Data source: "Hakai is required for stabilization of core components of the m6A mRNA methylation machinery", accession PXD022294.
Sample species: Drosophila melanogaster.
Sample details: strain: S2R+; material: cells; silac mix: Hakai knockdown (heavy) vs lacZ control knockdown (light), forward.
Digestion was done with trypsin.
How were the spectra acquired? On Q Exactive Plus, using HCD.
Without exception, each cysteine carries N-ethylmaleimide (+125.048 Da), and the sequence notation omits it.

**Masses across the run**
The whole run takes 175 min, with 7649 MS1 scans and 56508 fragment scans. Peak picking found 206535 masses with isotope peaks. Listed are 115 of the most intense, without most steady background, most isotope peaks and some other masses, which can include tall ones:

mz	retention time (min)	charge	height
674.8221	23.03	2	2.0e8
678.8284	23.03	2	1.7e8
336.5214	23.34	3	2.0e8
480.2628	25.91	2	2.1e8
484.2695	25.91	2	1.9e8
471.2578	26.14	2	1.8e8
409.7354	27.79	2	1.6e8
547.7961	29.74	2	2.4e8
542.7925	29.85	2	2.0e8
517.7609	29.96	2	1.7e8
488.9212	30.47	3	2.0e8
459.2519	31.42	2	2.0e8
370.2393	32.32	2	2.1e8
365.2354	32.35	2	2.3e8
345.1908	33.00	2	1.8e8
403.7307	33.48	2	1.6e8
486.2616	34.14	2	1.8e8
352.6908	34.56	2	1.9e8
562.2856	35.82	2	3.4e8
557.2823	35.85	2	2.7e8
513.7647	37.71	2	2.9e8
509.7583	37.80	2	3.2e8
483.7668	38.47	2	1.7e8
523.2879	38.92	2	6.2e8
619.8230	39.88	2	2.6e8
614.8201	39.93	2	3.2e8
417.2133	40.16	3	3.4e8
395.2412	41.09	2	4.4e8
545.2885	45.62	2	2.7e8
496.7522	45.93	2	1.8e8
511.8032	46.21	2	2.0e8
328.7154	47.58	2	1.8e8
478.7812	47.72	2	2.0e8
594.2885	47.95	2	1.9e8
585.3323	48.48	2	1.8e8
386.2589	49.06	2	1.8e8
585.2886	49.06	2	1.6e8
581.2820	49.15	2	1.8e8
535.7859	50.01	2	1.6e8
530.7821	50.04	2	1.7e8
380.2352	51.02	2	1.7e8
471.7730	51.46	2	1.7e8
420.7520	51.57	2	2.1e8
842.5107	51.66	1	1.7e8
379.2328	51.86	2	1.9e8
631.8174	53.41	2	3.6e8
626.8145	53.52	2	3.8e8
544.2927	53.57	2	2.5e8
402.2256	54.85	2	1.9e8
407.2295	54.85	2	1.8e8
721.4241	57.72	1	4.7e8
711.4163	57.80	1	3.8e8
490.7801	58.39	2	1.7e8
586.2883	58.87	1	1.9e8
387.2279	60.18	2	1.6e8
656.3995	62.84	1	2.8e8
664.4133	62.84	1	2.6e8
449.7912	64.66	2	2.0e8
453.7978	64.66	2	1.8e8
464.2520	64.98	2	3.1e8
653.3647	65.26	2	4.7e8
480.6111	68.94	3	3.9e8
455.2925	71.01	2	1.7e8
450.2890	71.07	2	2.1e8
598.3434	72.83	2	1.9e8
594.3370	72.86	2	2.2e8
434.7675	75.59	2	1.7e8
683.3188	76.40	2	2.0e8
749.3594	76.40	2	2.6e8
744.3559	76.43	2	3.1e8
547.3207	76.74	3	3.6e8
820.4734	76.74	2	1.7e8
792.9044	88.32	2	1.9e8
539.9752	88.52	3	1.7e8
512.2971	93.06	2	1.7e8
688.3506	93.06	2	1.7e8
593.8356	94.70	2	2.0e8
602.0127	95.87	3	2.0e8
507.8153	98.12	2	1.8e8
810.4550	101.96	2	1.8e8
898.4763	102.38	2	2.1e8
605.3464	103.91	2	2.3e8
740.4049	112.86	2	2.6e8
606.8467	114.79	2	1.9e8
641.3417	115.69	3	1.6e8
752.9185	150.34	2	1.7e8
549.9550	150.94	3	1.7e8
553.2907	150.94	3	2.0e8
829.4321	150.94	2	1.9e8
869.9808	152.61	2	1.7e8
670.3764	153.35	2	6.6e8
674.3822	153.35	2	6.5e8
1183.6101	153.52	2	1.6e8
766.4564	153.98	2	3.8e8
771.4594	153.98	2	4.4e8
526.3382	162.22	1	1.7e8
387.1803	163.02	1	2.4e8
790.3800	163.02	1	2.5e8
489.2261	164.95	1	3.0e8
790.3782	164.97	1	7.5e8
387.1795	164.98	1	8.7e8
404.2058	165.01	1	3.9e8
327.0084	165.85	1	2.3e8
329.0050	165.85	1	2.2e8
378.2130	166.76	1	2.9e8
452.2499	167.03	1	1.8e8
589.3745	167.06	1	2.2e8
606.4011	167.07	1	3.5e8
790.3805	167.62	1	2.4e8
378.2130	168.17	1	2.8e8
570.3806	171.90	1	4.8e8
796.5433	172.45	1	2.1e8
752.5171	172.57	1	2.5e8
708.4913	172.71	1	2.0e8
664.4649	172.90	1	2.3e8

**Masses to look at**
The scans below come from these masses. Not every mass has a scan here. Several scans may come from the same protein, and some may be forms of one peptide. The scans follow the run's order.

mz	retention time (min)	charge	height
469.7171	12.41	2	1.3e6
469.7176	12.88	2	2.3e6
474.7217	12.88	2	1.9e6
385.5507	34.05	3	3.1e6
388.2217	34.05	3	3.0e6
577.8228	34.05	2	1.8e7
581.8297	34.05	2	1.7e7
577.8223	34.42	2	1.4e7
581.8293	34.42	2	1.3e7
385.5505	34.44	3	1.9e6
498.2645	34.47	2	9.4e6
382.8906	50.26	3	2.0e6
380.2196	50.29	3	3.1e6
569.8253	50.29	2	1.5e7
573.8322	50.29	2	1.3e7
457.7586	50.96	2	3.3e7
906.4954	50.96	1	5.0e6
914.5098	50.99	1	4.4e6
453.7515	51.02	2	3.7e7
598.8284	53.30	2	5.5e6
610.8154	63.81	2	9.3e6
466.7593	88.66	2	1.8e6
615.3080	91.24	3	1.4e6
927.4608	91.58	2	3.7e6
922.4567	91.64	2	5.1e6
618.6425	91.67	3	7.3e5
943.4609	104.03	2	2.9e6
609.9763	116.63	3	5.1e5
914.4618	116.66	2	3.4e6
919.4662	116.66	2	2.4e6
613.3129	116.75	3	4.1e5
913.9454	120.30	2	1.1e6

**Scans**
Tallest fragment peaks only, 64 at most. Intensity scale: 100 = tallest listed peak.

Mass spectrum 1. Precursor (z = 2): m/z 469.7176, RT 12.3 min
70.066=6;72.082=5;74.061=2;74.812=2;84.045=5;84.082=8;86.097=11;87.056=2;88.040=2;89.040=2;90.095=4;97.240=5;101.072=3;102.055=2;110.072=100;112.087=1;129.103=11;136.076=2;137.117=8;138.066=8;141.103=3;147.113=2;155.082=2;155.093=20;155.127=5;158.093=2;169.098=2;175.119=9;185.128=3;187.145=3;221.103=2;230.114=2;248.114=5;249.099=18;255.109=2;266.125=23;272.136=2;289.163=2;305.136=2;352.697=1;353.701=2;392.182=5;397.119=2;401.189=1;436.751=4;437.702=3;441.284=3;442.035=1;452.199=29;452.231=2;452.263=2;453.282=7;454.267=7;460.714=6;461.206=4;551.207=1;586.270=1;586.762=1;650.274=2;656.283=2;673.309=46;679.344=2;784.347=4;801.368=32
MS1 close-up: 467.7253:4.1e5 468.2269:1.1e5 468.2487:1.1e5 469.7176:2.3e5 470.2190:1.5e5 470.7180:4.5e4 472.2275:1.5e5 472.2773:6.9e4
Best candidate: HQGCVNR (99%)
Ion assignments: 72.082 imm V | 84.045 imm Q-17 | 87.056 imm N | 101.072 imm Q | 110.072 imm H | 112.087 imm R-17 | 158.093 y1-17 | 175.119 y1 | 248.114 b2-18 | 249.099 b2-17 | 266.125 b2 | 272.136 y2-17 | 289.163 y2 | 305.136 b3-18 | 401.189 y6(2+) | 460.714 p-18(2+) | 461.206 p-17(2+) | 551.207 b4 | 650.274 b5 | 656.283 y5-17 | 673.309 y5 | 784.347 y6-17 | 801.368 y6

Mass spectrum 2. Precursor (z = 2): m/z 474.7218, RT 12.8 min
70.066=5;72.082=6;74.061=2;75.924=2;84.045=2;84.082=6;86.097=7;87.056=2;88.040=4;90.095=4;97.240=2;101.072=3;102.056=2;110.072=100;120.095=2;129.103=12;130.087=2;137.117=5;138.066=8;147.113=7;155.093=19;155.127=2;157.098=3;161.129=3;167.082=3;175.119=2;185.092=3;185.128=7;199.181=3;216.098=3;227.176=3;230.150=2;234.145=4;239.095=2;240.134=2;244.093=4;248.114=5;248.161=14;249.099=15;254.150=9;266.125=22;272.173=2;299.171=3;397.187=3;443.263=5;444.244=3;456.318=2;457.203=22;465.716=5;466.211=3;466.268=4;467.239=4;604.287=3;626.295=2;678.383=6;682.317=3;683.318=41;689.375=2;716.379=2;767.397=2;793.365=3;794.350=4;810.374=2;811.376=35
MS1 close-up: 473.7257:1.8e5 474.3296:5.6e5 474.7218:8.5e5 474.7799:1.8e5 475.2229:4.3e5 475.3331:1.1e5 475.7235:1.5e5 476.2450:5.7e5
Relative to scan 1, the neutral mass is about 10.01 Da heavier. Shared peaks include that scan's b2. Shifted by that mass: that scan's y1 to 185.128, y2 to 299.171, y5 to 683.318, y6 to 811.376.
Best candidate: HQGCVNR[Label:13C(6)15N(4)] (99%)
Ion assignments: 72.082 imm V | 84.045 imm Q-17 | 87.056 imm N | 101.072 imm Q | 110.072 imm H | 185.128 y1 | 248.114 b2-18 | 249.099 b2-17 | 266.125 b2 | 299.171 y2 | 465.716 p-18(2+) | 466.211 p-17(2+) | 626.295 y4 | 683.318 y5 | 794.350 y6-17 | 811.376 y6

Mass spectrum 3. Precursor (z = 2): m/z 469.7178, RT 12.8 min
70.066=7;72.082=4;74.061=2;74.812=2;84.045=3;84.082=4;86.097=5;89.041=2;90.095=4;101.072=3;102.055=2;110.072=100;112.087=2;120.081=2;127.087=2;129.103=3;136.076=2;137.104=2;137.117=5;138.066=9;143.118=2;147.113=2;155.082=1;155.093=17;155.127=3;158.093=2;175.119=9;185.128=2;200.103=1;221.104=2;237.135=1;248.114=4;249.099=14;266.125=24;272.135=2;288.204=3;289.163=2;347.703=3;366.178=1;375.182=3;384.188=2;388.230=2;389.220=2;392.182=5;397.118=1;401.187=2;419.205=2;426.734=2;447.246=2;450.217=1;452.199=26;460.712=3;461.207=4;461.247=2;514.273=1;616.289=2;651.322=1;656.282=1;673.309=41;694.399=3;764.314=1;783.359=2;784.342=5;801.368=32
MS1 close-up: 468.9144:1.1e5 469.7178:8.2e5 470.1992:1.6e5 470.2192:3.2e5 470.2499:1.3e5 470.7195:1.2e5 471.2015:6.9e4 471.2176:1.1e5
Same precursor as scan 1 and at about the same time. Shared peaks include that scan's b2, y1, y2, y5, y6 and y6(2+).
Best candidate: HQGCVNR (99%)
Ion assignments: 72.082 imm V | 84.045 imm Q-17 | 101.072 imm Q | 110.072 imm H | 112.087 imm R-17 | 158.093 y1-17 | 175.119 y1 | 248.114 b2-18 | 249.099 b2-17 | 266.125 b2 | 272.135 y2-17 | 289.163 y2 | 388.230 y3 | 401.187 y6(2+) | 460.712 p-18(2+) | 461.207 p-17(2+) | 616.289 y4 | 656.282 y5-17 | 673.309 y5 | 764.314 b6 | 784.342 y6-17 | 801.368 y6

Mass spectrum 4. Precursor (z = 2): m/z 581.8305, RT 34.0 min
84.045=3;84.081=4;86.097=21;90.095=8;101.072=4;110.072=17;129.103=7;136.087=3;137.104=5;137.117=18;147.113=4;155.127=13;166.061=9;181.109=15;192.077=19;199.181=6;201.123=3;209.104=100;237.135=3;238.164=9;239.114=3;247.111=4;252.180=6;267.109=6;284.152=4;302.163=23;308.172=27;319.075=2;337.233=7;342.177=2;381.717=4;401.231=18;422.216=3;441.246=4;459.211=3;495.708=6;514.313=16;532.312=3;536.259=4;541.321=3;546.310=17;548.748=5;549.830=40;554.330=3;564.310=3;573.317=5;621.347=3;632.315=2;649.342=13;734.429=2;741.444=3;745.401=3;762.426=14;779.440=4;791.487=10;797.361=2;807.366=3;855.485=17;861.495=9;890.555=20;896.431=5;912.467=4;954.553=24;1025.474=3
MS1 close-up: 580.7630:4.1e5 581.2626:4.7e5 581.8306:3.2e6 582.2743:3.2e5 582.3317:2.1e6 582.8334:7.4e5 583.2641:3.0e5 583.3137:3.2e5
Best candidate: AHVNNLIVM[Oxidation]K[Label:13C(6)15N(2)] (99%)
Ion assignments: 86.097 imm L/I | 110.072 imm H | 137.117 y1-18 | 155.127 y1 | 181.109 a2 | 209.104 b2 | 237.135 int. HV | 238.164 y2-64 | 247.111 int. VM[Oxidation] | 284.152 y2-18 | 302.163 y2 | 308.172 b3 | 337.233 y3-64 | 342.177 int. NNL | 381.717 b7(2+) | 401.231 y3 | 422.216 b4 | 441.246 int. VNNL | 514.313 y4 | 536.259 b5 | 546.310 y9(2+) | 549.830 p-64(2+) | 573.317 p-17(2+) | 621.347 a6 | 632.315 b6-17 | 649.342 b6 | 734.429 a7 | 741.444 y6 | 745.401 b7-17 | 762.426 b7 | 791.487 y7-64 | 855.485 y7 | 861.495 b8 | 890.555 y8-64 | 954.553 y8

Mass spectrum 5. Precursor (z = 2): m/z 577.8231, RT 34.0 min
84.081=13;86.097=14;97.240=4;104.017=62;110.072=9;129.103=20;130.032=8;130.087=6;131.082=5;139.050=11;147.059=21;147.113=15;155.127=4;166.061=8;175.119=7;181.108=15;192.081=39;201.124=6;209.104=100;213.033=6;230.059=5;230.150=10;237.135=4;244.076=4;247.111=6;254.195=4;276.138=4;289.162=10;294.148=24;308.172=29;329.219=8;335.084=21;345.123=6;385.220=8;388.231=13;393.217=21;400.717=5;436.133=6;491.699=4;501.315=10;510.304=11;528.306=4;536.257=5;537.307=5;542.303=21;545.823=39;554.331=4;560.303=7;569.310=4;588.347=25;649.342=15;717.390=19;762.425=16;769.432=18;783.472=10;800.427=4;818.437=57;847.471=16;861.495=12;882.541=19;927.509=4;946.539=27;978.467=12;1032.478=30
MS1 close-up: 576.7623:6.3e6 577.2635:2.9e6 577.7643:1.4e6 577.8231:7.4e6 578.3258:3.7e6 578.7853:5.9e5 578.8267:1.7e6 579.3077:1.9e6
Against scan 4, this peptide measures about 8.01 Da lighter. Recurring here: scan 4's b2, b3, b5, b6, b7 and b8. Shifted by that mass: scan 4's y1 to 147.113, y2 to 294.148, y3 to 393.217, y7 to 847.471, y8 to 946.539.
Best candidate: AHVNNLIVM[Oxidation]K (99%)
Ion assignments: 84.081 imm K-17 | 86.097 imm L/I | 110.072 imm H | 129.103 y1-18 | 130.087 y1-17 | 147.113 y1 | 181.108 a2 | 209.104 b2 | 230.150 y2-64 | 276.138 y2-18 | 294.148 y2 | 308.172 b3 | 329.219 y3-64 | 393.217 y3 | 510.304 y9-64(2+) | 536.257 b5 | 542.303 y9(2+) | 545.823 p-64(2+) | 569.310 p-17(2+) | 649.342 b6 | 762.425 b7 | 783.472 y7-64 | 847.471 y7 | 861.495 b8 | 882.541 y8-64 | 946.539 y8

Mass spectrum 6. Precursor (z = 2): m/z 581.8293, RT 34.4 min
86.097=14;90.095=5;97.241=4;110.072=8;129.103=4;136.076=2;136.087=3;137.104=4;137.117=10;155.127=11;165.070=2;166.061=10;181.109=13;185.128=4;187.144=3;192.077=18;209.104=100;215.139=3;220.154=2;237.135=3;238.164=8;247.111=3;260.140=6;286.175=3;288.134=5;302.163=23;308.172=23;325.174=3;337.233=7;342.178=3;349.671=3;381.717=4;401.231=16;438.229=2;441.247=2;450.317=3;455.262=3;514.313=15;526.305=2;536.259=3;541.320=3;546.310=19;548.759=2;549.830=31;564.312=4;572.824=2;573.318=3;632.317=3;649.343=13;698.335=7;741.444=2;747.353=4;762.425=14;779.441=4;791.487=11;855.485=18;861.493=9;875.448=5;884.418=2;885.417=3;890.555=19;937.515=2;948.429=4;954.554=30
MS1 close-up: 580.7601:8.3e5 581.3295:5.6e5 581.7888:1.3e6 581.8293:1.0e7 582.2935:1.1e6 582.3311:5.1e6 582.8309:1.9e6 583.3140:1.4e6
The same precursor as scan 4 and at about the same time. Shared peaks include scan 4's y1, y2, y3, y4, y6, y7, y8 and y9(2+).
Best candidate: AHVNNLIVM[Oxidation]K[Label:13C(6)15N(2)] (99%)
Ion assignments: 86.097 imm L/I | 110.072 imm H | 137.117 y1-18 | 155.127 y1 | 181.109 a2 | 209.104 b2 | 237.135 int. HV | 238.164 y2-64 | 247.111 int. VM[Oxidation] | 302.163 y2 | 308.172 b3 | 325.174 b6(2+) | 337.233 y3-64 | 342.178 int. NNL | 381.717 b7(2+) | 401.231 y3 | 441.247 int. VNNL | 450.317 y4-64 | 455.262 int. NNLI | 514.313 y4 | 536.259 b5 | 546.310 y9(2+) | 549.830 p-64(2+) | 572.824 p-18(2+) | 573.318 p-17(2+) | 632.317 b6-17 | 649.343 b6 | 741.444 y6 | 762.425 b7 | 791.487 y7-64 | 855.485 y7 | 861.493 b8 | 890.555 y8-64 | 954.554 y8

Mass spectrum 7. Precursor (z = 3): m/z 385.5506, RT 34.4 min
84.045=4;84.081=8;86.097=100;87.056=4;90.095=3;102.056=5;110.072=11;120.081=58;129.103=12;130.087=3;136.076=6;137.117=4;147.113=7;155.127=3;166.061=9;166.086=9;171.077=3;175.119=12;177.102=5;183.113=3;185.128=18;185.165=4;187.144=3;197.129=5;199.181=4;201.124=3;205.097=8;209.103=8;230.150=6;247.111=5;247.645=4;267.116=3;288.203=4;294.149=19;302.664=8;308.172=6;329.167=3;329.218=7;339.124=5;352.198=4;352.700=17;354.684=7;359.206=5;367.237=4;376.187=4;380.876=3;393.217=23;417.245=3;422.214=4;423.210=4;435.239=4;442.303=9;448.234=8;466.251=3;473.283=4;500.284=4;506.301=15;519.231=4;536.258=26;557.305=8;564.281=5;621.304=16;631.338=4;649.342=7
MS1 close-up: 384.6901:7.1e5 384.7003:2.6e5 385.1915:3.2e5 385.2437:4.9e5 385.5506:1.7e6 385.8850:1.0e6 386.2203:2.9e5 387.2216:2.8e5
The same neutral mass as scan 5, at another charge and at about the same time. Shared peaks include scan 5's b2, b3, b5, b6, y1, y2 and y3.
Best candidate: AHVNNLIVM[Oxidation]K (99%)
Ion assignments: 84.081 imm K-17 | 86.097 imm L/I | 87.056 imm N | 110.072 imm H | 129.103 y1-18 | 130.087 y1-17 | 147.113 y1 | 209.103 b2 | 230.150 y2-64 | 247.111 int. VM[Oxidation] | 294.149 y2 | 308.172 b3 | 329.218 y3-64 | 376.187 y3-17 | 393.217 y3 | 422.214 b4 | 442.303 y4-64 | 473.283 int. LIVM[Oxidation] | 506.301 y4 | 519.231 b5-17 | 536.258 b5 | 649.342 b6

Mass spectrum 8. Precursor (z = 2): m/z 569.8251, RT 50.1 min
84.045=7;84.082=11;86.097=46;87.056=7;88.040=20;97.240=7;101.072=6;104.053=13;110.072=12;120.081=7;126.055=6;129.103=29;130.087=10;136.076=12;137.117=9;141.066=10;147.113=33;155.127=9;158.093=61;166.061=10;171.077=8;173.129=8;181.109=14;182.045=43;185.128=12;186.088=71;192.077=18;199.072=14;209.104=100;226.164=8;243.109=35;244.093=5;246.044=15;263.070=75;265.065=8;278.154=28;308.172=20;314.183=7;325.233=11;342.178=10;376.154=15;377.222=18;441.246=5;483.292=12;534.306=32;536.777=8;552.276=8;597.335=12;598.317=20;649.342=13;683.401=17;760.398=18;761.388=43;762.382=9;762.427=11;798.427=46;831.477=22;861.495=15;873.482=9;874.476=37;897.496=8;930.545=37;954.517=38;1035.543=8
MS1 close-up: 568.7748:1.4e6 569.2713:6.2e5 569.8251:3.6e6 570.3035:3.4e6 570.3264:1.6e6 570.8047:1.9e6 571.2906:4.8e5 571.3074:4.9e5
Against scan 7, the neutral mass is about 15.99 Da lighter. Shared peaks include that scan's b2, b3, b6 and y1. Shifted by that mass: that scan's y2 to 278.154, y3 to 377.222.
Best candidate: AHVNNLIVMK (99%)
Ion assignments: 84.082 imm K-17 | 86.097 imm L/I | 87.056 imm N | 104.053 imm M | 110.072 imm H | 129.103 y1-18 | 130.087 y1-17 | 147.113 y1 | 181.109 a2 | 209.104 b2 | 278.154 y2 | 308.172 b3 | 342.178 int. NNL | 377.222 y3 | 441.246 int. VNNL | 534.306 y9(2+) | 649.342 b6 | 762.427 b7 | 831.477 y7 | 861.495 b8 | 930.545 y8

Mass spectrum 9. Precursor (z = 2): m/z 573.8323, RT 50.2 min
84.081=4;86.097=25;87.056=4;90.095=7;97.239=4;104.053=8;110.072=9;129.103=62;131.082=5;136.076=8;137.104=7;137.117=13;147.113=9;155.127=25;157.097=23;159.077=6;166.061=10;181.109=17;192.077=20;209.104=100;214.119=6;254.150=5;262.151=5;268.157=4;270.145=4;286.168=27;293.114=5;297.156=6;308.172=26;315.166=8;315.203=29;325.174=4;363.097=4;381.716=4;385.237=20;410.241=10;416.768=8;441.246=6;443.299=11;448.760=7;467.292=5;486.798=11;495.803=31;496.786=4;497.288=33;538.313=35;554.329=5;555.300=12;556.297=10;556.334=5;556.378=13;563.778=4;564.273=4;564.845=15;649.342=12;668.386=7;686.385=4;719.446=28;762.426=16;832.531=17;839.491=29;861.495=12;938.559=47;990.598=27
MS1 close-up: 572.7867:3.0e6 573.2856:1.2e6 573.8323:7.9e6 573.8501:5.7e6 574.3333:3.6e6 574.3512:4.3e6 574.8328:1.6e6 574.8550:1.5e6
Against scan 8, the neutral mass is about 8.01 Da heavier. The peaks in common include that scan's b2, b3, b6, b7 and b8. Shifted by that mass: that scan's y1 to 155.127, y2 to 286.168, y3 to 385.237, y7 to 839.491, y8 to 938.559.
Best candidate: AHVNNLIVMK[Label:13C(6)15N(2)] (99%)
Ion assignments: 86.097 imm L/I | 87.056 imm N | 104.053 imm M | 110.072 imm H | 137.117 y1-18 | 155.127 y1 | 181.109 a2 | 209.104 b2 | 214.119 int. VN | 268.157 y2-18 | 286.168 y2 | 308.172 b3 | 325.174 b6(2+) | 381.716 b7(2+) | 385.237 y3 | 441.246 int. VNNL | 538.313 y9(2+) | 649.342 b6 | 762.426 b7 | 839.491 y7 | 861.495 b8 | 938.559 y8

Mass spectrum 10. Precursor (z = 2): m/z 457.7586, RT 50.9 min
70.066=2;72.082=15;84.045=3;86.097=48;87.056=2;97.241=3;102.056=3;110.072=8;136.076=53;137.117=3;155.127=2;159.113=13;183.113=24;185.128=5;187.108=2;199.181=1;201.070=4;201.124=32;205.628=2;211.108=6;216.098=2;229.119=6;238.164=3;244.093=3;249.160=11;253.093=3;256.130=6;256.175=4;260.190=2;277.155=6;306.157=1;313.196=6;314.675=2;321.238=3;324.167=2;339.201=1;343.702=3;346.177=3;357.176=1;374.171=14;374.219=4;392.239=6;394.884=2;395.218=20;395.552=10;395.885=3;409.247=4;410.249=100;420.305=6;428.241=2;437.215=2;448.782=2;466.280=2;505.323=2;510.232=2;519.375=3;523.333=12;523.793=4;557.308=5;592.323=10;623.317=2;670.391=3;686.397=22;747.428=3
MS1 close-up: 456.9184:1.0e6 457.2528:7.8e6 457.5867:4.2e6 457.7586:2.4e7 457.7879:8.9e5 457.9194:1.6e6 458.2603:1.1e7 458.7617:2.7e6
Best candidate: EVYLPGTK[Label:13C(6)15N(2)] (99%)
Ion assignments: 70.066 imm P | 72.082 imm V | 84.045 imm E-18 | 86.097 imm L/I | 102.056 a1 | 136.076 imm Y | 137.117 y1-18 | 155.127 y1 | 201.124 a2 | 205.628 y4(2+) | 211.108 b2-18 | 229.119 b2 | 238.164 y2-18 | 249.160 int. YL-28 | 256.130 int. PGT | 256.175 y2 | 277.155 int. YL | 313.196 y3 | 343.702 y6(2+) | 374.171 b3-18 | 392.239 y4-18 | 410.249 y4 | 505.323 y5-18 | 523.333 y5 | 686.397 y6

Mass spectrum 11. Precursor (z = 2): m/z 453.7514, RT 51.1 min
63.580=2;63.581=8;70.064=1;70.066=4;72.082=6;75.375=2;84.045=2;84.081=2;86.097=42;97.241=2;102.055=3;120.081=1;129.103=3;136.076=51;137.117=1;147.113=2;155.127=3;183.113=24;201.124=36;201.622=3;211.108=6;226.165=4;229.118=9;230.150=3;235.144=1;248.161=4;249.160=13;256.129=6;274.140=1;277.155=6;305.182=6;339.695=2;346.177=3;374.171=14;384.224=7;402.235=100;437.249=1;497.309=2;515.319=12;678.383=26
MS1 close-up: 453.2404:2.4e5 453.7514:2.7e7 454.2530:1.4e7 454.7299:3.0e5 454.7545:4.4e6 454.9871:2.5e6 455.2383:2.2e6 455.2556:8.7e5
Compared with scan 10, the neutral mass is about 8.01 Da lighter. Shared peaks include that scan's b2. Moved by the same mass, divided by the ion's charge: that scan's y1 to 147.113, y2 to 248.161, y3 to 305.182, y4 to 402.235, y4(2+) to 201.622.
Best candidate: EVYLPGTK (99%)
Ion assignments: 70.066 imm P | 72.082 imm V | 84.045 imm E-18 | 84.081 imm K-17 | 86.097 imm L/I | 102.055 a1 | 129.103 y1-18 | 136.076 imm Y | 147.113 y1 | 201.124 a2 | 201.622 y4(2+) | 211.108 b2-18 | 229.118 b2 | 230.150 y2-18 | 248.161 y2 | 249.160 y5-18(2+) | 256.129 int. PGT | 277.155 int. YL | 305.182 y3 | 339.695 y6(2+) | 374.171 b3-18 | 384.224 y4-18 | 402.235 y4 | 497.309 y5-18 | 515.319 y5 | 678.383 y6

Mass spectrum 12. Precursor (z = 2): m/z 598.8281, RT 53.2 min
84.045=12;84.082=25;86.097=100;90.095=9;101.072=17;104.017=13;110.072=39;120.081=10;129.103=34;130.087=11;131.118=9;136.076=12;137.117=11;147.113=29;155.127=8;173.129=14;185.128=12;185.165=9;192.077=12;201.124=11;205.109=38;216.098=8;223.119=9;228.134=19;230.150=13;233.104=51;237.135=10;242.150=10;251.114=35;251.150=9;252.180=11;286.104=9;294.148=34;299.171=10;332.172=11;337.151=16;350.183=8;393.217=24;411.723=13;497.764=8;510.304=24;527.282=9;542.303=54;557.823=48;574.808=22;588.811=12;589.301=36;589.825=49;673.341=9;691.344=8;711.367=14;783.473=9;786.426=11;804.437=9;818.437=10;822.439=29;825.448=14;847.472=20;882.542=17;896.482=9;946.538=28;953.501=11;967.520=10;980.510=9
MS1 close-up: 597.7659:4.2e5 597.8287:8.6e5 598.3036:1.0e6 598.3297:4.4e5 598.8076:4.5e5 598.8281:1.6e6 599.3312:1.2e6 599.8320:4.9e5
Compared with scan 5, this peptide measures about 42.01 Da heavier. Recurring here: that scan's y1, y2, y3, y7, y8 and y9(2+). Shifted by that mass: scan 5's b2 to 251.114, b3 to 350.183, b7 to 804.437.
Best candidate: [Acetyl]-AHVNNLIVM[Oxidation]K (75%)
Ion assignments: 84.082 imm K-17 | 86.097 imm L/I | 110.072 imm H | 129.103 y1-18 | 130.087 y1-17 | 147.113 y1 | 223.119 a2 | 228.134 int. NL | 230.150 y2-64 | 233.104 b2-18 | 237.135 int. HV | 251.114 b2 | 294.148 y2 | 332.172 b3-18 | 350.183 b3 | 393.217 y3 | 510.304 y9-64(2+) | 542.303 y9(2+) | 589.825 p-18(2+) | 673.341 b6-18 | 783.473 y7-64 | 786.426 b7-18 | 804.437 b7 | 847.472 y7 | 882.542 y8-64 | 946.538 y8

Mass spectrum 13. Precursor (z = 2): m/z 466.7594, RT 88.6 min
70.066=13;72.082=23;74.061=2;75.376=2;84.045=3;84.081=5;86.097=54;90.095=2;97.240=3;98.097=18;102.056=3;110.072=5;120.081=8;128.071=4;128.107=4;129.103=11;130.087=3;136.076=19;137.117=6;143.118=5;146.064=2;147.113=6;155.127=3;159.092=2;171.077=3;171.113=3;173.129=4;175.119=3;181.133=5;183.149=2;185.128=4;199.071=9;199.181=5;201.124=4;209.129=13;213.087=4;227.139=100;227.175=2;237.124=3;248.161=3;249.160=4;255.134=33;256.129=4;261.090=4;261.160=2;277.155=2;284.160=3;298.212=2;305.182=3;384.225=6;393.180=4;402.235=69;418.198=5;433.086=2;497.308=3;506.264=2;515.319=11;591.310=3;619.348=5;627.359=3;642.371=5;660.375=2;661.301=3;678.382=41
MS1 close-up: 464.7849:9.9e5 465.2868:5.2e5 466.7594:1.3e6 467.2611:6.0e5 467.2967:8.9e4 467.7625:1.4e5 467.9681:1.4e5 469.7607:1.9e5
Relative to scan 11, the neutral mass is about 26.02 Da heavier. The peaks in common include that scan's y1, y2, y3, y4, y5 and y6. Shifted by that mass: that scan's b2 to 255.134.
Best candidate: [Delta:H(2)C(2)]-EVYLPGTK (85%)
Ion assignments: 70.066 imm P | 72.082 imm V | 74.061 imm T | 84.045 imm E-18 | 84.081 imm K-17 | 86.097 imm L/I | 102.056 imm E | 128.071 a1 | 129.103 y1-18 | 130.087 y1-17 | 136.076 imm Y | 147.113 y1 | 227.139 a2 | 237.124 b2-18 | 248.161 y2 | 249.160 y5-18(2+) | 255.134 b2 | 256.129 int. PGT | 277.155 int. YL | 305.182 y3 | 384.225 y4-18 | 402.235 y4 | 418.198 b3 | 497.308 y5-18 | 515.319 y5 | 660.375 y6-18 | 678.382 y6

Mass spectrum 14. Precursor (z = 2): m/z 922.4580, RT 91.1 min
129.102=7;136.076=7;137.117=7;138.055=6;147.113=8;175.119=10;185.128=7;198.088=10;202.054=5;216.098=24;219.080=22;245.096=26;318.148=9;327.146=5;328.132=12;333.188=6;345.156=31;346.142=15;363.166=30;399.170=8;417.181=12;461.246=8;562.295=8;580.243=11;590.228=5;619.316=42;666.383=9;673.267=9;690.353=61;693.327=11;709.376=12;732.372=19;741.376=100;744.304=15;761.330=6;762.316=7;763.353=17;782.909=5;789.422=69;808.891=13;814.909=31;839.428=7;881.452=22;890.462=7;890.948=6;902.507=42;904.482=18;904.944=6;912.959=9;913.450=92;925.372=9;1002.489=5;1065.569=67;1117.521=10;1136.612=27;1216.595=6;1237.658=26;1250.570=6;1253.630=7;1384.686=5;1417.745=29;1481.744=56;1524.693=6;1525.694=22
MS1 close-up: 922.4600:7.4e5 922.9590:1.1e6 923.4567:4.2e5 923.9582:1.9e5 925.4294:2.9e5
Best candidate: QSFPM[Oxidation]TAYIVAGTQASR (99%)
Ion assignments: 136.076 imm Y | 175.119 y1 | 198.088 b2-18 | 216.098 b2 | 245.096 int. PM[Oxidation] | 333.188 y3 | 345.156 b3-18 | 346.142 b3-17 | 363.166 b3 | 417.181 int. PM[Oxidation]TA | 461.246 y4 | 562.295 y5 | 580.243 int. PM[Oxidation]TAY | 590.228 b5-17 | 619.316 y6 | 690.353 y7 | 693.327 int. PM[Oxidation]TAYI | 709.376 y14-64(2+) | 732.372 y14-18(2+) | 741.376 y14(2+) | 761.330 b7-18 | 762.316 b7-17 | 782.909 y15-64(2+) | 789.422 y8 | 814.909 y15(2+) | 890.462 p-64(2+) | 902.507 y9 | 913.450 p-18(2+) | 925.372 b8-17 | 1065.569 y10 | 1136.612 y11 | 1237.658 y12 | 1384.686 y13 | 1417.745 y14-64 | 1481.744 y14

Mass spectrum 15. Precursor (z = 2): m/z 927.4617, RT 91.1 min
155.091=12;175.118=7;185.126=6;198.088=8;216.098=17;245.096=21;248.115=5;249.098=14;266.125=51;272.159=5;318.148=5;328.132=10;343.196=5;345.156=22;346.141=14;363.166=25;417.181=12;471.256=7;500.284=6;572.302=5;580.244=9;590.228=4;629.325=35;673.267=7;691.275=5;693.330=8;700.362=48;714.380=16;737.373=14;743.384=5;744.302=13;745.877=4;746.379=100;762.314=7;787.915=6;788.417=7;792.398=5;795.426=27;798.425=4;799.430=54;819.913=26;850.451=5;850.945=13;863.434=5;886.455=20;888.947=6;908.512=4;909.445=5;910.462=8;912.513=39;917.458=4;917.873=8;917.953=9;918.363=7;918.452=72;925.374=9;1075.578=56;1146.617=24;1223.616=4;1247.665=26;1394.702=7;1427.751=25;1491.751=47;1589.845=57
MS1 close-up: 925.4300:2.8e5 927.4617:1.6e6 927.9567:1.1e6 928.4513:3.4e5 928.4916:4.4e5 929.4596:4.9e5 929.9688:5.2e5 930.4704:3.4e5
Against scan 14, the neutral mass is about 10.01 Da heavier. Recurring here: that scan's b2 and b3. Shifted by that mass: that scan's y1 to 185.126, y3 to 343.196, y4 to 471.256, y5 to 572.302, y6 to 629.325.
Best candidate: QSFPM[Oxidation]TAYIVAGTQASR[Label:13C(6)15N(4)] (99%)
Ion assignments: 185.126 y1 | 198.088 b2-18 | 216.098 b2 | 245.096 int. PM[Oxidation] | 272.159 y2 | 343.196 y3 | 345.156 b3-18 | 346.141 b3-17 | 363.166 b3 | 417.181 int. PM[Oxidation]TA | 471.256 y4 | 572.302 y5 | 580.244 int. PM[Oxidation]TAY | 590.228 b5-17 | 629.325 y6 | 691.275 b6-17 | 693.330 int. PM[Oxidation]TAYI | 700.362 y7 | 714.380 y14-64(2+) | 737.373 y14-18(2+) | 746.379 y14(2+) | 762.314 b7-17 | 787.915 y15-64(2+) | 788.417 y15-64(2+) M+1 | 799.430 y8 | 819.913 y15(2+) | 863.434 y16(2+) | 912.513 y9 | 918.452 p-18(2+) | 925.374 b8-17 | 1075.578 y10 | 1146.617 y11 | 1247.665 y12 | 1394.702 y13 | 1427.751 y14-64 | 1491.751 y14

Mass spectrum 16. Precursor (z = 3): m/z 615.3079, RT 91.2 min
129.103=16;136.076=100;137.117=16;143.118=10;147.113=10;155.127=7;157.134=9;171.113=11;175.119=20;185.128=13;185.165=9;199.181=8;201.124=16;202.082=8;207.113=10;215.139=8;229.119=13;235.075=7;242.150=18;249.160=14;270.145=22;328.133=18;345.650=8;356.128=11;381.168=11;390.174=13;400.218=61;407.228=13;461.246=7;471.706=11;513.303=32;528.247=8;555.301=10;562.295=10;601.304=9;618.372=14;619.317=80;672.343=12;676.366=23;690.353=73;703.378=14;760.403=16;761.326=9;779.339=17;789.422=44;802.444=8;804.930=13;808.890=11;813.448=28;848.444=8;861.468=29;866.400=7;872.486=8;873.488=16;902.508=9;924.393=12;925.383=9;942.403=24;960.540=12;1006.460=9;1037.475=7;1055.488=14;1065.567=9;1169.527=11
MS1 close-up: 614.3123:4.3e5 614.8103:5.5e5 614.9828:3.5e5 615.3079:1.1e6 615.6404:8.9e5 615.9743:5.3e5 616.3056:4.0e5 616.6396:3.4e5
Same neutral mass as scan 14, at another charge and at about the same time. Shared peaks include scan 14's y1, y4, y5, y6, y7, y8, y9 and y10.
Best candidate: QSFPM[Oxidation]TAYIVAGTQASR (99%)
Ion assignments: 136.076 imm Y | 143.118 int. VA-28 | 171.113 int. VA | 175.119 y1 | 461.246 y4 | 562.295 y5 | 601.304 y6-18 | 619.317 y6 | 672.343 y7-18 | 690.353 y7 | 761.326 b7-18 | 779.339 b7 | 789.422 y8 | 902.508 y9 | 924.393 b8-18 | 925.383 b8-17 | 942.403 b8 | 1037.475 b9-18 | 1055.488 b9 | 1065.567 y10

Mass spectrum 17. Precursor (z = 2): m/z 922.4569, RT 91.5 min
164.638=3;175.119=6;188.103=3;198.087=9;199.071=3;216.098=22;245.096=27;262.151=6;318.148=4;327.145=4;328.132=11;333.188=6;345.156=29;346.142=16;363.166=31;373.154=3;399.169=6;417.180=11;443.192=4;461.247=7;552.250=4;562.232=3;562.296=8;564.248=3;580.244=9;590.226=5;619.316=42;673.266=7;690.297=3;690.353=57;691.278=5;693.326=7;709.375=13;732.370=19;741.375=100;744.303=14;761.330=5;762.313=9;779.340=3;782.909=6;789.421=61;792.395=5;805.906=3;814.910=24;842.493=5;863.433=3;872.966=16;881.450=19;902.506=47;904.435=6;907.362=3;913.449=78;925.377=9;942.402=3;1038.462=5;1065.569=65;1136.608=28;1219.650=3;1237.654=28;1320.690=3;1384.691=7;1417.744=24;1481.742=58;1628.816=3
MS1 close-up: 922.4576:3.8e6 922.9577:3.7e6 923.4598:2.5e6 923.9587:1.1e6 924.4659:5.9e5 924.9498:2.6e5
The same precursor as scan 14 and at about the same time. The peaks in common include scan 14's y9, y10, y11, y12, y13, y14, y14(2+) and y15(2+).
Best candidate: QSFPM[Oxidation]TAYIVAGTQASR (99%)
Ion assignments: 175.119 y1 | 188.103 a2 | 198.087 b2-18 | 199.071 b2-17 | 216.098 b2 | 245.096 int. PM[Oxidation] | 262.151 y2 | 333.188 y3 | 345.156 b3-18 | 346.142 b3-17 | 363.166 b3 | 417.180 int. PM[Oxidation]TA | 443.192 b4-17 | 461.247 y4 | 562.296 y5 | 580.244 int. PM[Oxidation]TAY | 590.226 b5-17 | 619.316 y6 | 690.297 b6-18 | 690.353 y7 | 691.278 b6-17 | 693.326 int. PM[Oxidation]TAYI | 709.375 y14-64(2+) | 732.370 y14-18(2+) | 741.375 y14(2+) | 761.330 b7-18 | 762.313 b7-17 | 779.340 b7 | 782.909 y15-64(2+) | 789.421 y8 | 805.906 y15-18(2+) | 814.910 y15(2+) | 902.506 y9 | 913.449 p-18(2+) | 925.377 b8-17 | 942.402 b8 | 1038.462 b9-17 | 1065.569 y10 | 1136.608 y11 | 1219.650 y12-18 | 1237.654 y12 | 1320.690 y13-64 | 1384.691 y13 | 1417.744 y14-64 | 1481.742 y14 | 1628.816 y15

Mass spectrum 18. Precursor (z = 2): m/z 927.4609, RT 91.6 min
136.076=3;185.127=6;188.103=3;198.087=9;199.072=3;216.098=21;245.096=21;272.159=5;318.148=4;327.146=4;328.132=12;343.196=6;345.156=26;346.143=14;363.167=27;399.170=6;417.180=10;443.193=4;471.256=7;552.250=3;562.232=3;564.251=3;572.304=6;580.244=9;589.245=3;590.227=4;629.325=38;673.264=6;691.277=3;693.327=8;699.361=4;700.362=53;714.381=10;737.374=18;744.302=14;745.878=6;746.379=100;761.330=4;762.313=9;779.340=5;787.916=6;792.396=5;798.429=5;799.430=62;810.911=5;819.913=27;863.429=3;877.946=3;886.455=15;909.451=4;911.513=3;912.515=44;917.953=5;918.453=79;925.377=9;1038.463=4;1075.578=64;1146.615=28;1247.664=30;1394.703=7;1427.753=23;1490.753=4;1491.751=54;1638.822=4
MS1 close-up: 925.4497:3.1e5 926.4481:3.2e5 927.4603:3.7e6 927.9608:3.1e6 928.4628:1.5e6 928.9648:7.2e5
Same precursor as scan 15 and at about the same time. The peaks in common include that scan's y10, y11, y12, y13, y14, y14(2+), y15(2+) and y16(2+).
Best candidate: QSFPM[Oxidation]TAYIVAGTQASR[Label:13C(6)15N(4)] (99%)
Ion assignments: 136.076 imm Y | 185.127 y1 | 188.103 a2 | 198.087 b2-18 | 199.072 b2-17 | 216.098 b2 | 245.096 int. PM[Oxidation] | 272.159 y2 | 343.196 y3 | 345.156 b3-18 | 346.143 b3-17 | 363.167 b3 | 417.180 int. PM[Oxidation]TA | 443.193 b4-17 | 471.256 y4 | 572.304 y5 | 580.244 int. PM[Oxidation]TAY | 589.245 b5-18 | 590.227 b5-17 | 629.325 y6 | 691.277 b6-17 | 693.327 int. PM[Oxidation]TAYI | 700.362 y7 | 714.381 y14-64(2+) | 737.374 y14-18(2+) | 746.379 y14(2+) | 761.330 b7-18 | 762.313 b7-17 | 779.340 b7 | 787.916 y15-64(2+) | 799.430 y8 | 810.911 y15-18(2+) | 819.913 y15(2+) | 863.429 y16(2+) | 912.515 y9 | 918.453 p-18(2+) | 925.377 b8-17 | 1038.463 b9-17 | 1075.578 y10 | 1146.615 y11 | 1247.664 y12 | 1394.703 y13 | 1427.753 y14-64 | 1491.751 y14 | 1638.822 y15

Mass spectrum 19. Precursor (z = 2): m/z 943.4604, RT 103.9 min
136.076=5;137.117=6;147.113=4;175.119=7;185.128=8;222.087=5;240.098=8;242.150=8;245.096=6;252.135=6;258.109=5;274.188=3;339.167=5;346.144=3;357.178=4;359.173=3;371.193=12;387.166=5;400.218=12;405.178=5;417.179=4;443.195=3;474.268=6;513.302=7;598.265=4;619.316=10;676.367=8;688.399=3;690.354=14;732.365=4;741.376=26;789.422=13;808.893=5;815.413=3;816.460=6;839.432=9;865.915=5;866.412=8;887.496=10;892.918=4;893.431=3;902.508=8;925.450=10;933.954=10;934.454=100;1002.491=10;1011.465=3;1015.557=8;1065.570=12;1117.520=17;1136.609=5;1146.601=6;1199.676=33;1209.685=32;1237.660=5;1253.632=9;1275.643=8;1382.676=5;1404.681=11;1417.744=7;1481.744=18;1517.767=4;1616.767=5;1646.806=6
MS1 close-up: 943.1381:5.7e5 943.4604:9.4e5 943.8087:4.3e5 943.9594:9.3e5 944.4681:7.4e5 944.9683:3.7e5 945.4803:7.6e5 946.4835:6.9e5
Against scan 16, this peptide measures about 42.00 Da heavier. Shared peaks include scan 16's y1, y6, y7, y8, y9 and y10.
Best candidate: [Acetyl]-QSFPM[Oxidation]TAYIVAGTQASR (90%)
Ion assignments: 136.076 imm Y | 175.119 y1 | 240.098 b2-18 | 245.096 int. PM[Oxidation] | 258.109 b2 | 346.144 int. PM[Oxidation]T | 387.166 b3-18 | 405.178 b3 | 417.179 int. PM[Oxidation]TA | 619.316 y6 | 690.354 y7 | 732.365 y14-18(2+) | 741.376 y14(2+) | 789.422 y8 | 902.508 y9 | 934.454 p-18(2+) | 1065.570 y10 | 1136.609 y11 | 1237.660 y12 | 1417.744 y14-64 | 1481.744 y14

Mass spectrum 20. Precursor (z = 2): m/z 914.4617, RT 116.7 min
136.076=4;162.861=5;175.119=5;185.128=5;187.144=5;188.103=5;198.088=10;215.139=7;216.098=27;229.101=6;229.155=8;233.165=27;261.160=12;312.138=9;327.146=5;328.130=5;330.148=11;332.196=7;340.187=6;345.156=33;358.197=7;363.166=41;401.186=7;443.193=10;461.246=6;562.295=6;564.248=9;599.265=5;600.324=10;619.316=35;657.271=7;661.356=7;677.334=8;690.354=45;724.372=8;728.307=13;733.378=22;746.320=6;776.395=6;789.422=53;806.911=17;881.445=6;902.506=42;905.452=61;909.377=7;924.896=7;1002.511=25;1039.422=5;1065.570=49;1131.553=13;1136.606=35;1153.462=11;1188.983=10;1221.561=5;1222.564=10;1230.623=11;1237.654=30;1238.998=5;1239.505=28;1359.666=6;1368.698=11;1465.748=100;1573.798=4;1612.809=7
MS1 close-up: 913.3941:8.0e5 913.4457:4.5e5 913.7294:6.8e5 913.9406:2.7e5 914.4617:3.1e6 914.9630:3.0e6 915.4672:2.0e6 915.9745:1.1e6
Relative to scan 17, the neutral mass is about 15.99 Da lighter. Recurring here: that scan's y5, y6, y7, y8, y9, y10, y11 and y12. Shifted by that mass, divided by the ion's charge: that scan's y13 to 1368.698, y14 to 1465.748, y14(2+) to 733.378, y15 to 1612.809, y15(2+) to 806.911.
Best candidate: QSFPMTAYIVAGTQASR (99%)
Ion assignments: 136.076 imm Y | 175.119 y1 | 188.103 a2 | 198.088 b2-18 | 216.098 b2 | 229.101 int. PM | 312.138 int. PMT-18 | 330.148 int. PMT | 345.156 b3-18 | 363.166 b3 | 401.186 int. PMTA | 443.193 b4-17 | 461.246 y4 | 562.295 y5 | 564.248 int. PMTAY | 619.316 y6 | 677.334 int. PMTAYI | 690.354 y7 | 724.372 y14-18(2+) | 733.378 y14(2+) | 746.320 b7-17 | 789.422 y8 | 806.911 y15(2+) | 902.506 y9 | 905.452 p-18(2+) | 909.377 b8-17 | 1065.570 y10 | 1136.606 y11 | 1237.654 y12 | 1368.698 y13 | 1465.748 y14 | 1612.809 y15

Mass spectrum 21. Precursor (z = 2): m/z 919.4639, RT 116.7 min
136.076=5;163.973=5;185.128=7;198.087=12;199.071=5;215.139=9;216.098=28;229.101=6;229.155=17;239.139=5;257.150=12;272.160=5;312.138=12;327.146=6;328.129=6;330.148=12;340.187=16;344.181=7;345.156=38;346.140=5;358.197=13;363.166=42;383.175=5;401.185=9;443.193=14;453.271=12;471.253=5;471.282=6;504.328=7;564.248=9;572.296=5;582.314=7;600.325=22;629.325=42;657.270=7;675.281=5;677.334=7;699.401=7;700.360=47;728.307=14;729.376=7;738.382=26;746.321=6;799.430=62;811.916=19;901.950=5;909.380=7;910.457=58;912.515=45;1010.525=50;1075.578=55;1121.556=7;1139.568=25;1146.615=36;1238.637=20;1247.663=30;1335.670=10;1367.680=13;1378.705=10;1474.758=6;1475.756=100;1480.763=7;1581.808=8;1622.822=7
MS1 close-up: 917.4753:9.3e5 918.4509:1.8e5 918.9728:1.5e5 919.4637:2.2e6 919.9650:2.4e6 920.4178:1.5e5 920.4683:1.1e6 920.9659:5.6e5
Relative to scan 20, the neutral mass is about 10.00 Da heavier. Recurring here: scan 20's b2 and b3. Moved by the same mass: that scan's y1 to 185.128, y4 to 471.253, y6 to 629.325, y7 to 700.360, y8 to 799.430.
Best candidate: QSFPMTAYIVAGTQASR[Label:13C(6)15N(4)] (99%)
Ion assignments: 136.076 imm Y | 185.128 y1 | 198.087 b2-18 | 199.071 b2-17 | 216.098 b2 | 229.101 int. PM | 272.160 y2 | 312.138 int. PMT-18 | 330.148 int. PMT | 345.156 b3-18 | 346.140 b3-17 | 363.166 b3 | 401.185 int. PMTA | 443.193 b4-17 | 471.253 y4 | 564.248 int. PMTAY | 629.325 y6 | 675.281 b6-17 | 677.334 int. PMTAYI | 700.360 y7 | 729.376 y14-18(2+) | 738.382 y14(2+) | 746.321 b7-17 | 799.430 y8 | 811.916 y15(2+) | 909.380 b8-17 | 910.457 p-18(2+) | 912.515 y9 | 1075.578 y10 | 1146.615 y11 | 1247.663 y12 | 1367.680 b13 | 1378.705 y13 | 1475.756 y14 | 1622.822 y15

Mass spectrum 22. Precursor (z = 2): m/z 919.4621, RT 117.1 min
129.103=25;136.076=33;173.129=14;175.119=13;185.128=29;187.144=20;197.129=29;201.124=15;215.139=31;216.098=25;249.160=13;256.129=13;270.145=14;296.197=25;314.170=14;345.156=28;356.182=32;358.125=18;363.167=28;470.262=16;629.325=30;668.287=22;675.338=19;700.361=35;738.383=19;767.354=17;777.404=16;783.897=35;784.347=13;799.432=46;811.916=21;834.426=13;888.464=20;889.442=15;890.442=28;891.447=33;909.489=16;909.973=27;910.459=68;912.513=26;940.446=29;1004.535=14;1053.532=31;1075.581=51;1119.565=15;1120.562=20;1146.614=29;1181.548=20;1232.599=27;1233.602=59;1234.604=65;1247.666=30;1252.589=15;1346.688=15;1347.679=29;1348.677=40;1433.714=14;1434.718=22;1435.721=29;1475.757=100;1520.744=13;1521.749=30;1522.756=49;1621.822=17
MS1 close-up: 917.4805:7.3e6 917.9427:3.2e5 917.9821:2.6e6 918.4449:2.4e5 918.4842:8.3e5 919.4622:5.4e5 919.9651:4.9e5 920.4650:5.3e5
Same precursor as scan 21 and at about the same time. Shared peaks include scan 21's y8, y9, y10, y11, y12, y14, y14(2+) and y15(2+).
Best candidate: QSFPMTAYIVAGTQASR[Label:13C(6)15N(4)] (99%)
Ion assignments: 136.076 imm Y | 185.128 y1 | 216.098 b2 | 345.156 b3-18 | 363.167 b3 | 629.325 y6 | 700.361 y7 | 738.383 y14(2+) | 799.432 y8 | 811.916 y15(2+) | 910.459 p-18(2+) | 912.513 y9 | 1075.581 y10 | 1120.562 b10-18 | 1146.614 y11 | 1247.666 y12 | 1475.757 y14

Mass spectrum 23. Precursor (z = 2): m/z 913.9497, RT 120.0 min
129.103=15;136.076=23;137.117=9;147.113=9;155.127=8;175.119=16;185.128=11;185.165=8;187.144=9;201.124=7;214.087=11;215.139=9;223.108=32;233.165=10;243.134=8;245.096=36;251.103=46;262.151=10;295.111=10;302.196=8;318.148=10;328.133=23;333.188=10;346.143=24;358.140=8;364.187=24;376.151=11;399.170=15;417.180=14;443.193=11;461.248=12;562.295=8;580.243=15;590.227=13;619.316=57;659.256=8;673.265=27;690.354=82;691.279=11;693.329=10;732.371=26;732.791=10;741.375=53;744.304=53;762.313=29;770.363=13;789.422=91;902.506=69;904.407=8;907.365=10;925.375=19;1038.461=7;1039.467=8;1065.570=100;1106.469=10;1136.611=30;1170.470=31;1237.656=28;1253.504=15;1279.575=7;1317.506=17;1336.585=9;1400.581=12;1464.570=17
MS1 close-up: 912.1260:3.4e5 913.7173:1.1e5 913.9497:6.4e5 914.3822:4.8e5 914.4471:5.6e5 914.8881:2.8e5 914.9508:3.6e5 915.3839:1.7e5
Relative to scan 17, this peptide measures about 17.01 Da lighter. The peaks in common include scan 17's y6, y7, y8, y9, y10, y11, y12 and y14(2+). Shifted by that mass: that scan's b3 to 346.143, b7 to 762.313, b8 to 925.375.
Best candidate: [Gln->pyro-Glu]-QSFPM[Oxidation]TAYIVAGTQASR (90%)
Ion assignments: 136.076 imm Y | 175.119 y1 | 245.096 int. PM[Oxidation] | 262.151 y2 | 318.148 a3 | 328.133 b3-18 | 333.188 y3 | 346.143 b3 | 417.180 int. PM[Oxidation]TA | 443.193 b4 | 461.248 y4 | 562.295 y5 | 580.243 int. PM[Oxidation]TAY | 590.227 b5 | 619.316 y6 | 673.265 b6-18 | 690.354 y7 | 691.279 b6 | 693.329 int. PM[Oxidation]TAYI | 732.371 y14-18(2+) | 741.375 y14(2+) | 744.304 b7-18 | 762.313 b7 | 789.422 y8 | 902.506 y9 | 907.365 b8-18 | 925.375 b8 | 1038.461 b9 | 1039.467 b9 M+1 | 1065.570 y10 | 1136.611 y11 | 1237.656 y12

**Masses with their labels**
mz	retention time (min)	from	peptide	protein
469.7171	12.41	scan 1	HQGCVNR	Glutamate-rich WD repeat-containing protein 1 (Q8SYL1)
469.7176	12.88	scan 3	HQGCVNR	Glutamate-rich WD repeat-containing protein 1 (Q8SYL1)
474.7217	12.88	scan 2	HQGCVNR[Label:13C(6)15N(4)]	Glutamate-rich WD repeat-containing protein 1 (Q8SYL1)
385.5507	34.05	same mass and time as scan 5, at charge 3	AHVNNLIVM[Oxidation]K	Glutamate-rich WD repeat-containing protein 1 (Q8SYL1)
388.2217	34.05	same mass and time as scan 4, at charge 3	AHVNNLIVM[Oxidation]K[Label:13C(6)15N(2)]	Glutamate-rich WD repeat-containing protein 1 (Q8SYL1)
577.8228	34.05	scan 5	AHVNNLIVM[Oxidation]K	Glutamate-rich WD repeat-containing protein 1 (Q8SYL1)
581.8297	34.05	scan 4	AHVNNLIVM[Oxidation]K[Label:13C(6)15N(2)]	Glutamate-rich WD repeat-containing protein 1 (Q8SYL1)
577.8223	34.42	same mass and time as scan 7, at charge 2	AHVNNLIVM[Oxidation]K	Glutamate-rich WD repeat-containing protein 1 (Q8SYL1)
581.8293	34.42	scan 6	AHVNNLIVM[Oxidation]K[Label:13C(6)15N(2)]	Glutamate-rich WD repeat-containing protein 1 (Q8SYL1)
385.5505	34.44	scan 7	AHVNNLIVM[Oxidation]K	Glutamate-rich WD repeat-containing protein 1 (Q8SYL1)
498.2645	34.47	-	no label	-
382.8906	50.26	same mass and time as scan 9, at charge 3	AHVNNLIVMK[Label:13C(6)15N(2)]	Glutamate-rich WD repeat-containing protein 1 (Q8SYL1)
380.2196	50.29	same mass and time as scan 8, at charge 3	AHVNNLIVMK	Glutamate-rich WD repeat-containing protein 1 (Q8SYL1)
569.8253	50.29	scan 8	AHVNNLIVMK	Glutamate-rich WD repeat-containing protein 1 (Q8SYL1)
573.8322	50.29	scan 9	AHVNNLIVMK[Label:13C(6)15N(2)]	Glutamate-rich WD repeat-containing protein 1 (Q8SYL1)
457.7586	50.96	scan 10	EVYLPGTK[Label:13C(6)15N(2)]	Glutamate-rich WD repeat-containing protein 1 (Q8SYL1)
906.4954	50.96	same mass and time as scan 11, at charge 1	EVYLPGTK	Glutamate-rich WD repeat-containing protein 1 (Q8SYL1)
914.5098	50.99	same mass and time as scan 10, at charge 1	EVYLPGTK[Label:13C(6)15N(2)]	Glutamate-rich WD repeat-containing protein 1 (Q8SYL1)
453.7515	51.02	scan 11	EVYLPGTK	Glutamate-rich WD repeat-containing protein 1 (Q8SYL1)
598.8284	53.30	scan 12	[Acetyl]-AHVNNLIVM[Oxidation]K (uncertain)	Glutamate-rich WD repeat-containing protein 1 (Q8SYL1), if the peptide is right
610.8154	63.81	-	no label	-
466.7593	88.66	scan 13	[Delta:H(2)C(2)]-EVYLPGTK	Glutamate-rich WD repeat-containing protein 1 (Q8SYL1)
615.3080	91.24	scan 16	QSFPM[Oxidation]TAYIVAGTQASR	Glutamate-rich WD repeat-containing protein 1 (Q8SYL1)
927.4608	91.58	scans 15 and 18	QSFPM[Oxidation]TAYIVAGTQASR[Label:13C(6)15N(4)]	Glutamate-rich WD repeat-containing protein 1 (Q8SYL1)
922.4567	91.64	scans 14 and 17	QSFPM[Oxidation]TAYIVAGTQASR	Glutamate-rich WD repeat-containing protein 1 (Q8SYL1)
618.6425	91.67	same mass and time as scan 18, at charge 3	QSFPM[Oxidation]TAYIVAGTQASR[Label:13C(6)15N(4)]	Glutamate-rich WD repeat-containing protein 1 (Q8SYL1)
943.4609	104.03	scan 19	[Acetyl]-QSFPM[Oxidation]TAYIVAGTQASR	Glutamate-rich WD repeat-containing protein 1 (Q8SYL1)
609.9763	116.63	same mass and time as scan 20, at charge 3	QSFPMTAYIVAGTQASR	Glutamate-rich WD repeat-containing protein 1 (Q8SYL1)
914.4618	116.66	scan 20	QSFPMTAYIVAGTQASR	Glutamate-rich WD repeat-containing protein 1 (Q8SYL1)
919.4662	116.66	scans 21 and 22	QSFPMTAYIVAGTQASR[Label:13C(6)15N(4)]	Glutamate-rich WD repeat-containing protein 1 (Q8SYL1)
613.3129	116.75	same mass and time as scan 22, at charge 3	QSFPMTAYIVAGTQASR[Label:13C(6)15N(4)]	Glutamate-rich WD repeat-containing protein 1 (Q8SYL1)
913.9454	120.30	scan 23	[Gln->pyro-Glu]-QSFPM[Oxidation]TAYIVAGTQASR	Glutamate-rich WD repeat-containing protein 1 (Q8SYL1)

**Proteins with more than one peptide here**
- Scans 1, 2, 3, 4, 5, 6, 7, 8, 9, 10, 11, 13, 14, 15, 16, 17, 18, 19, 20, 21, 22 and 23: 4 peptides of Glutamate-rich WD repeat-containing protein 1 (l(2)09851, Q8SYL1). These scans cover residues 42-49, 90-116 and 159-165 of its 456 residues. Scan 12 may belong here too.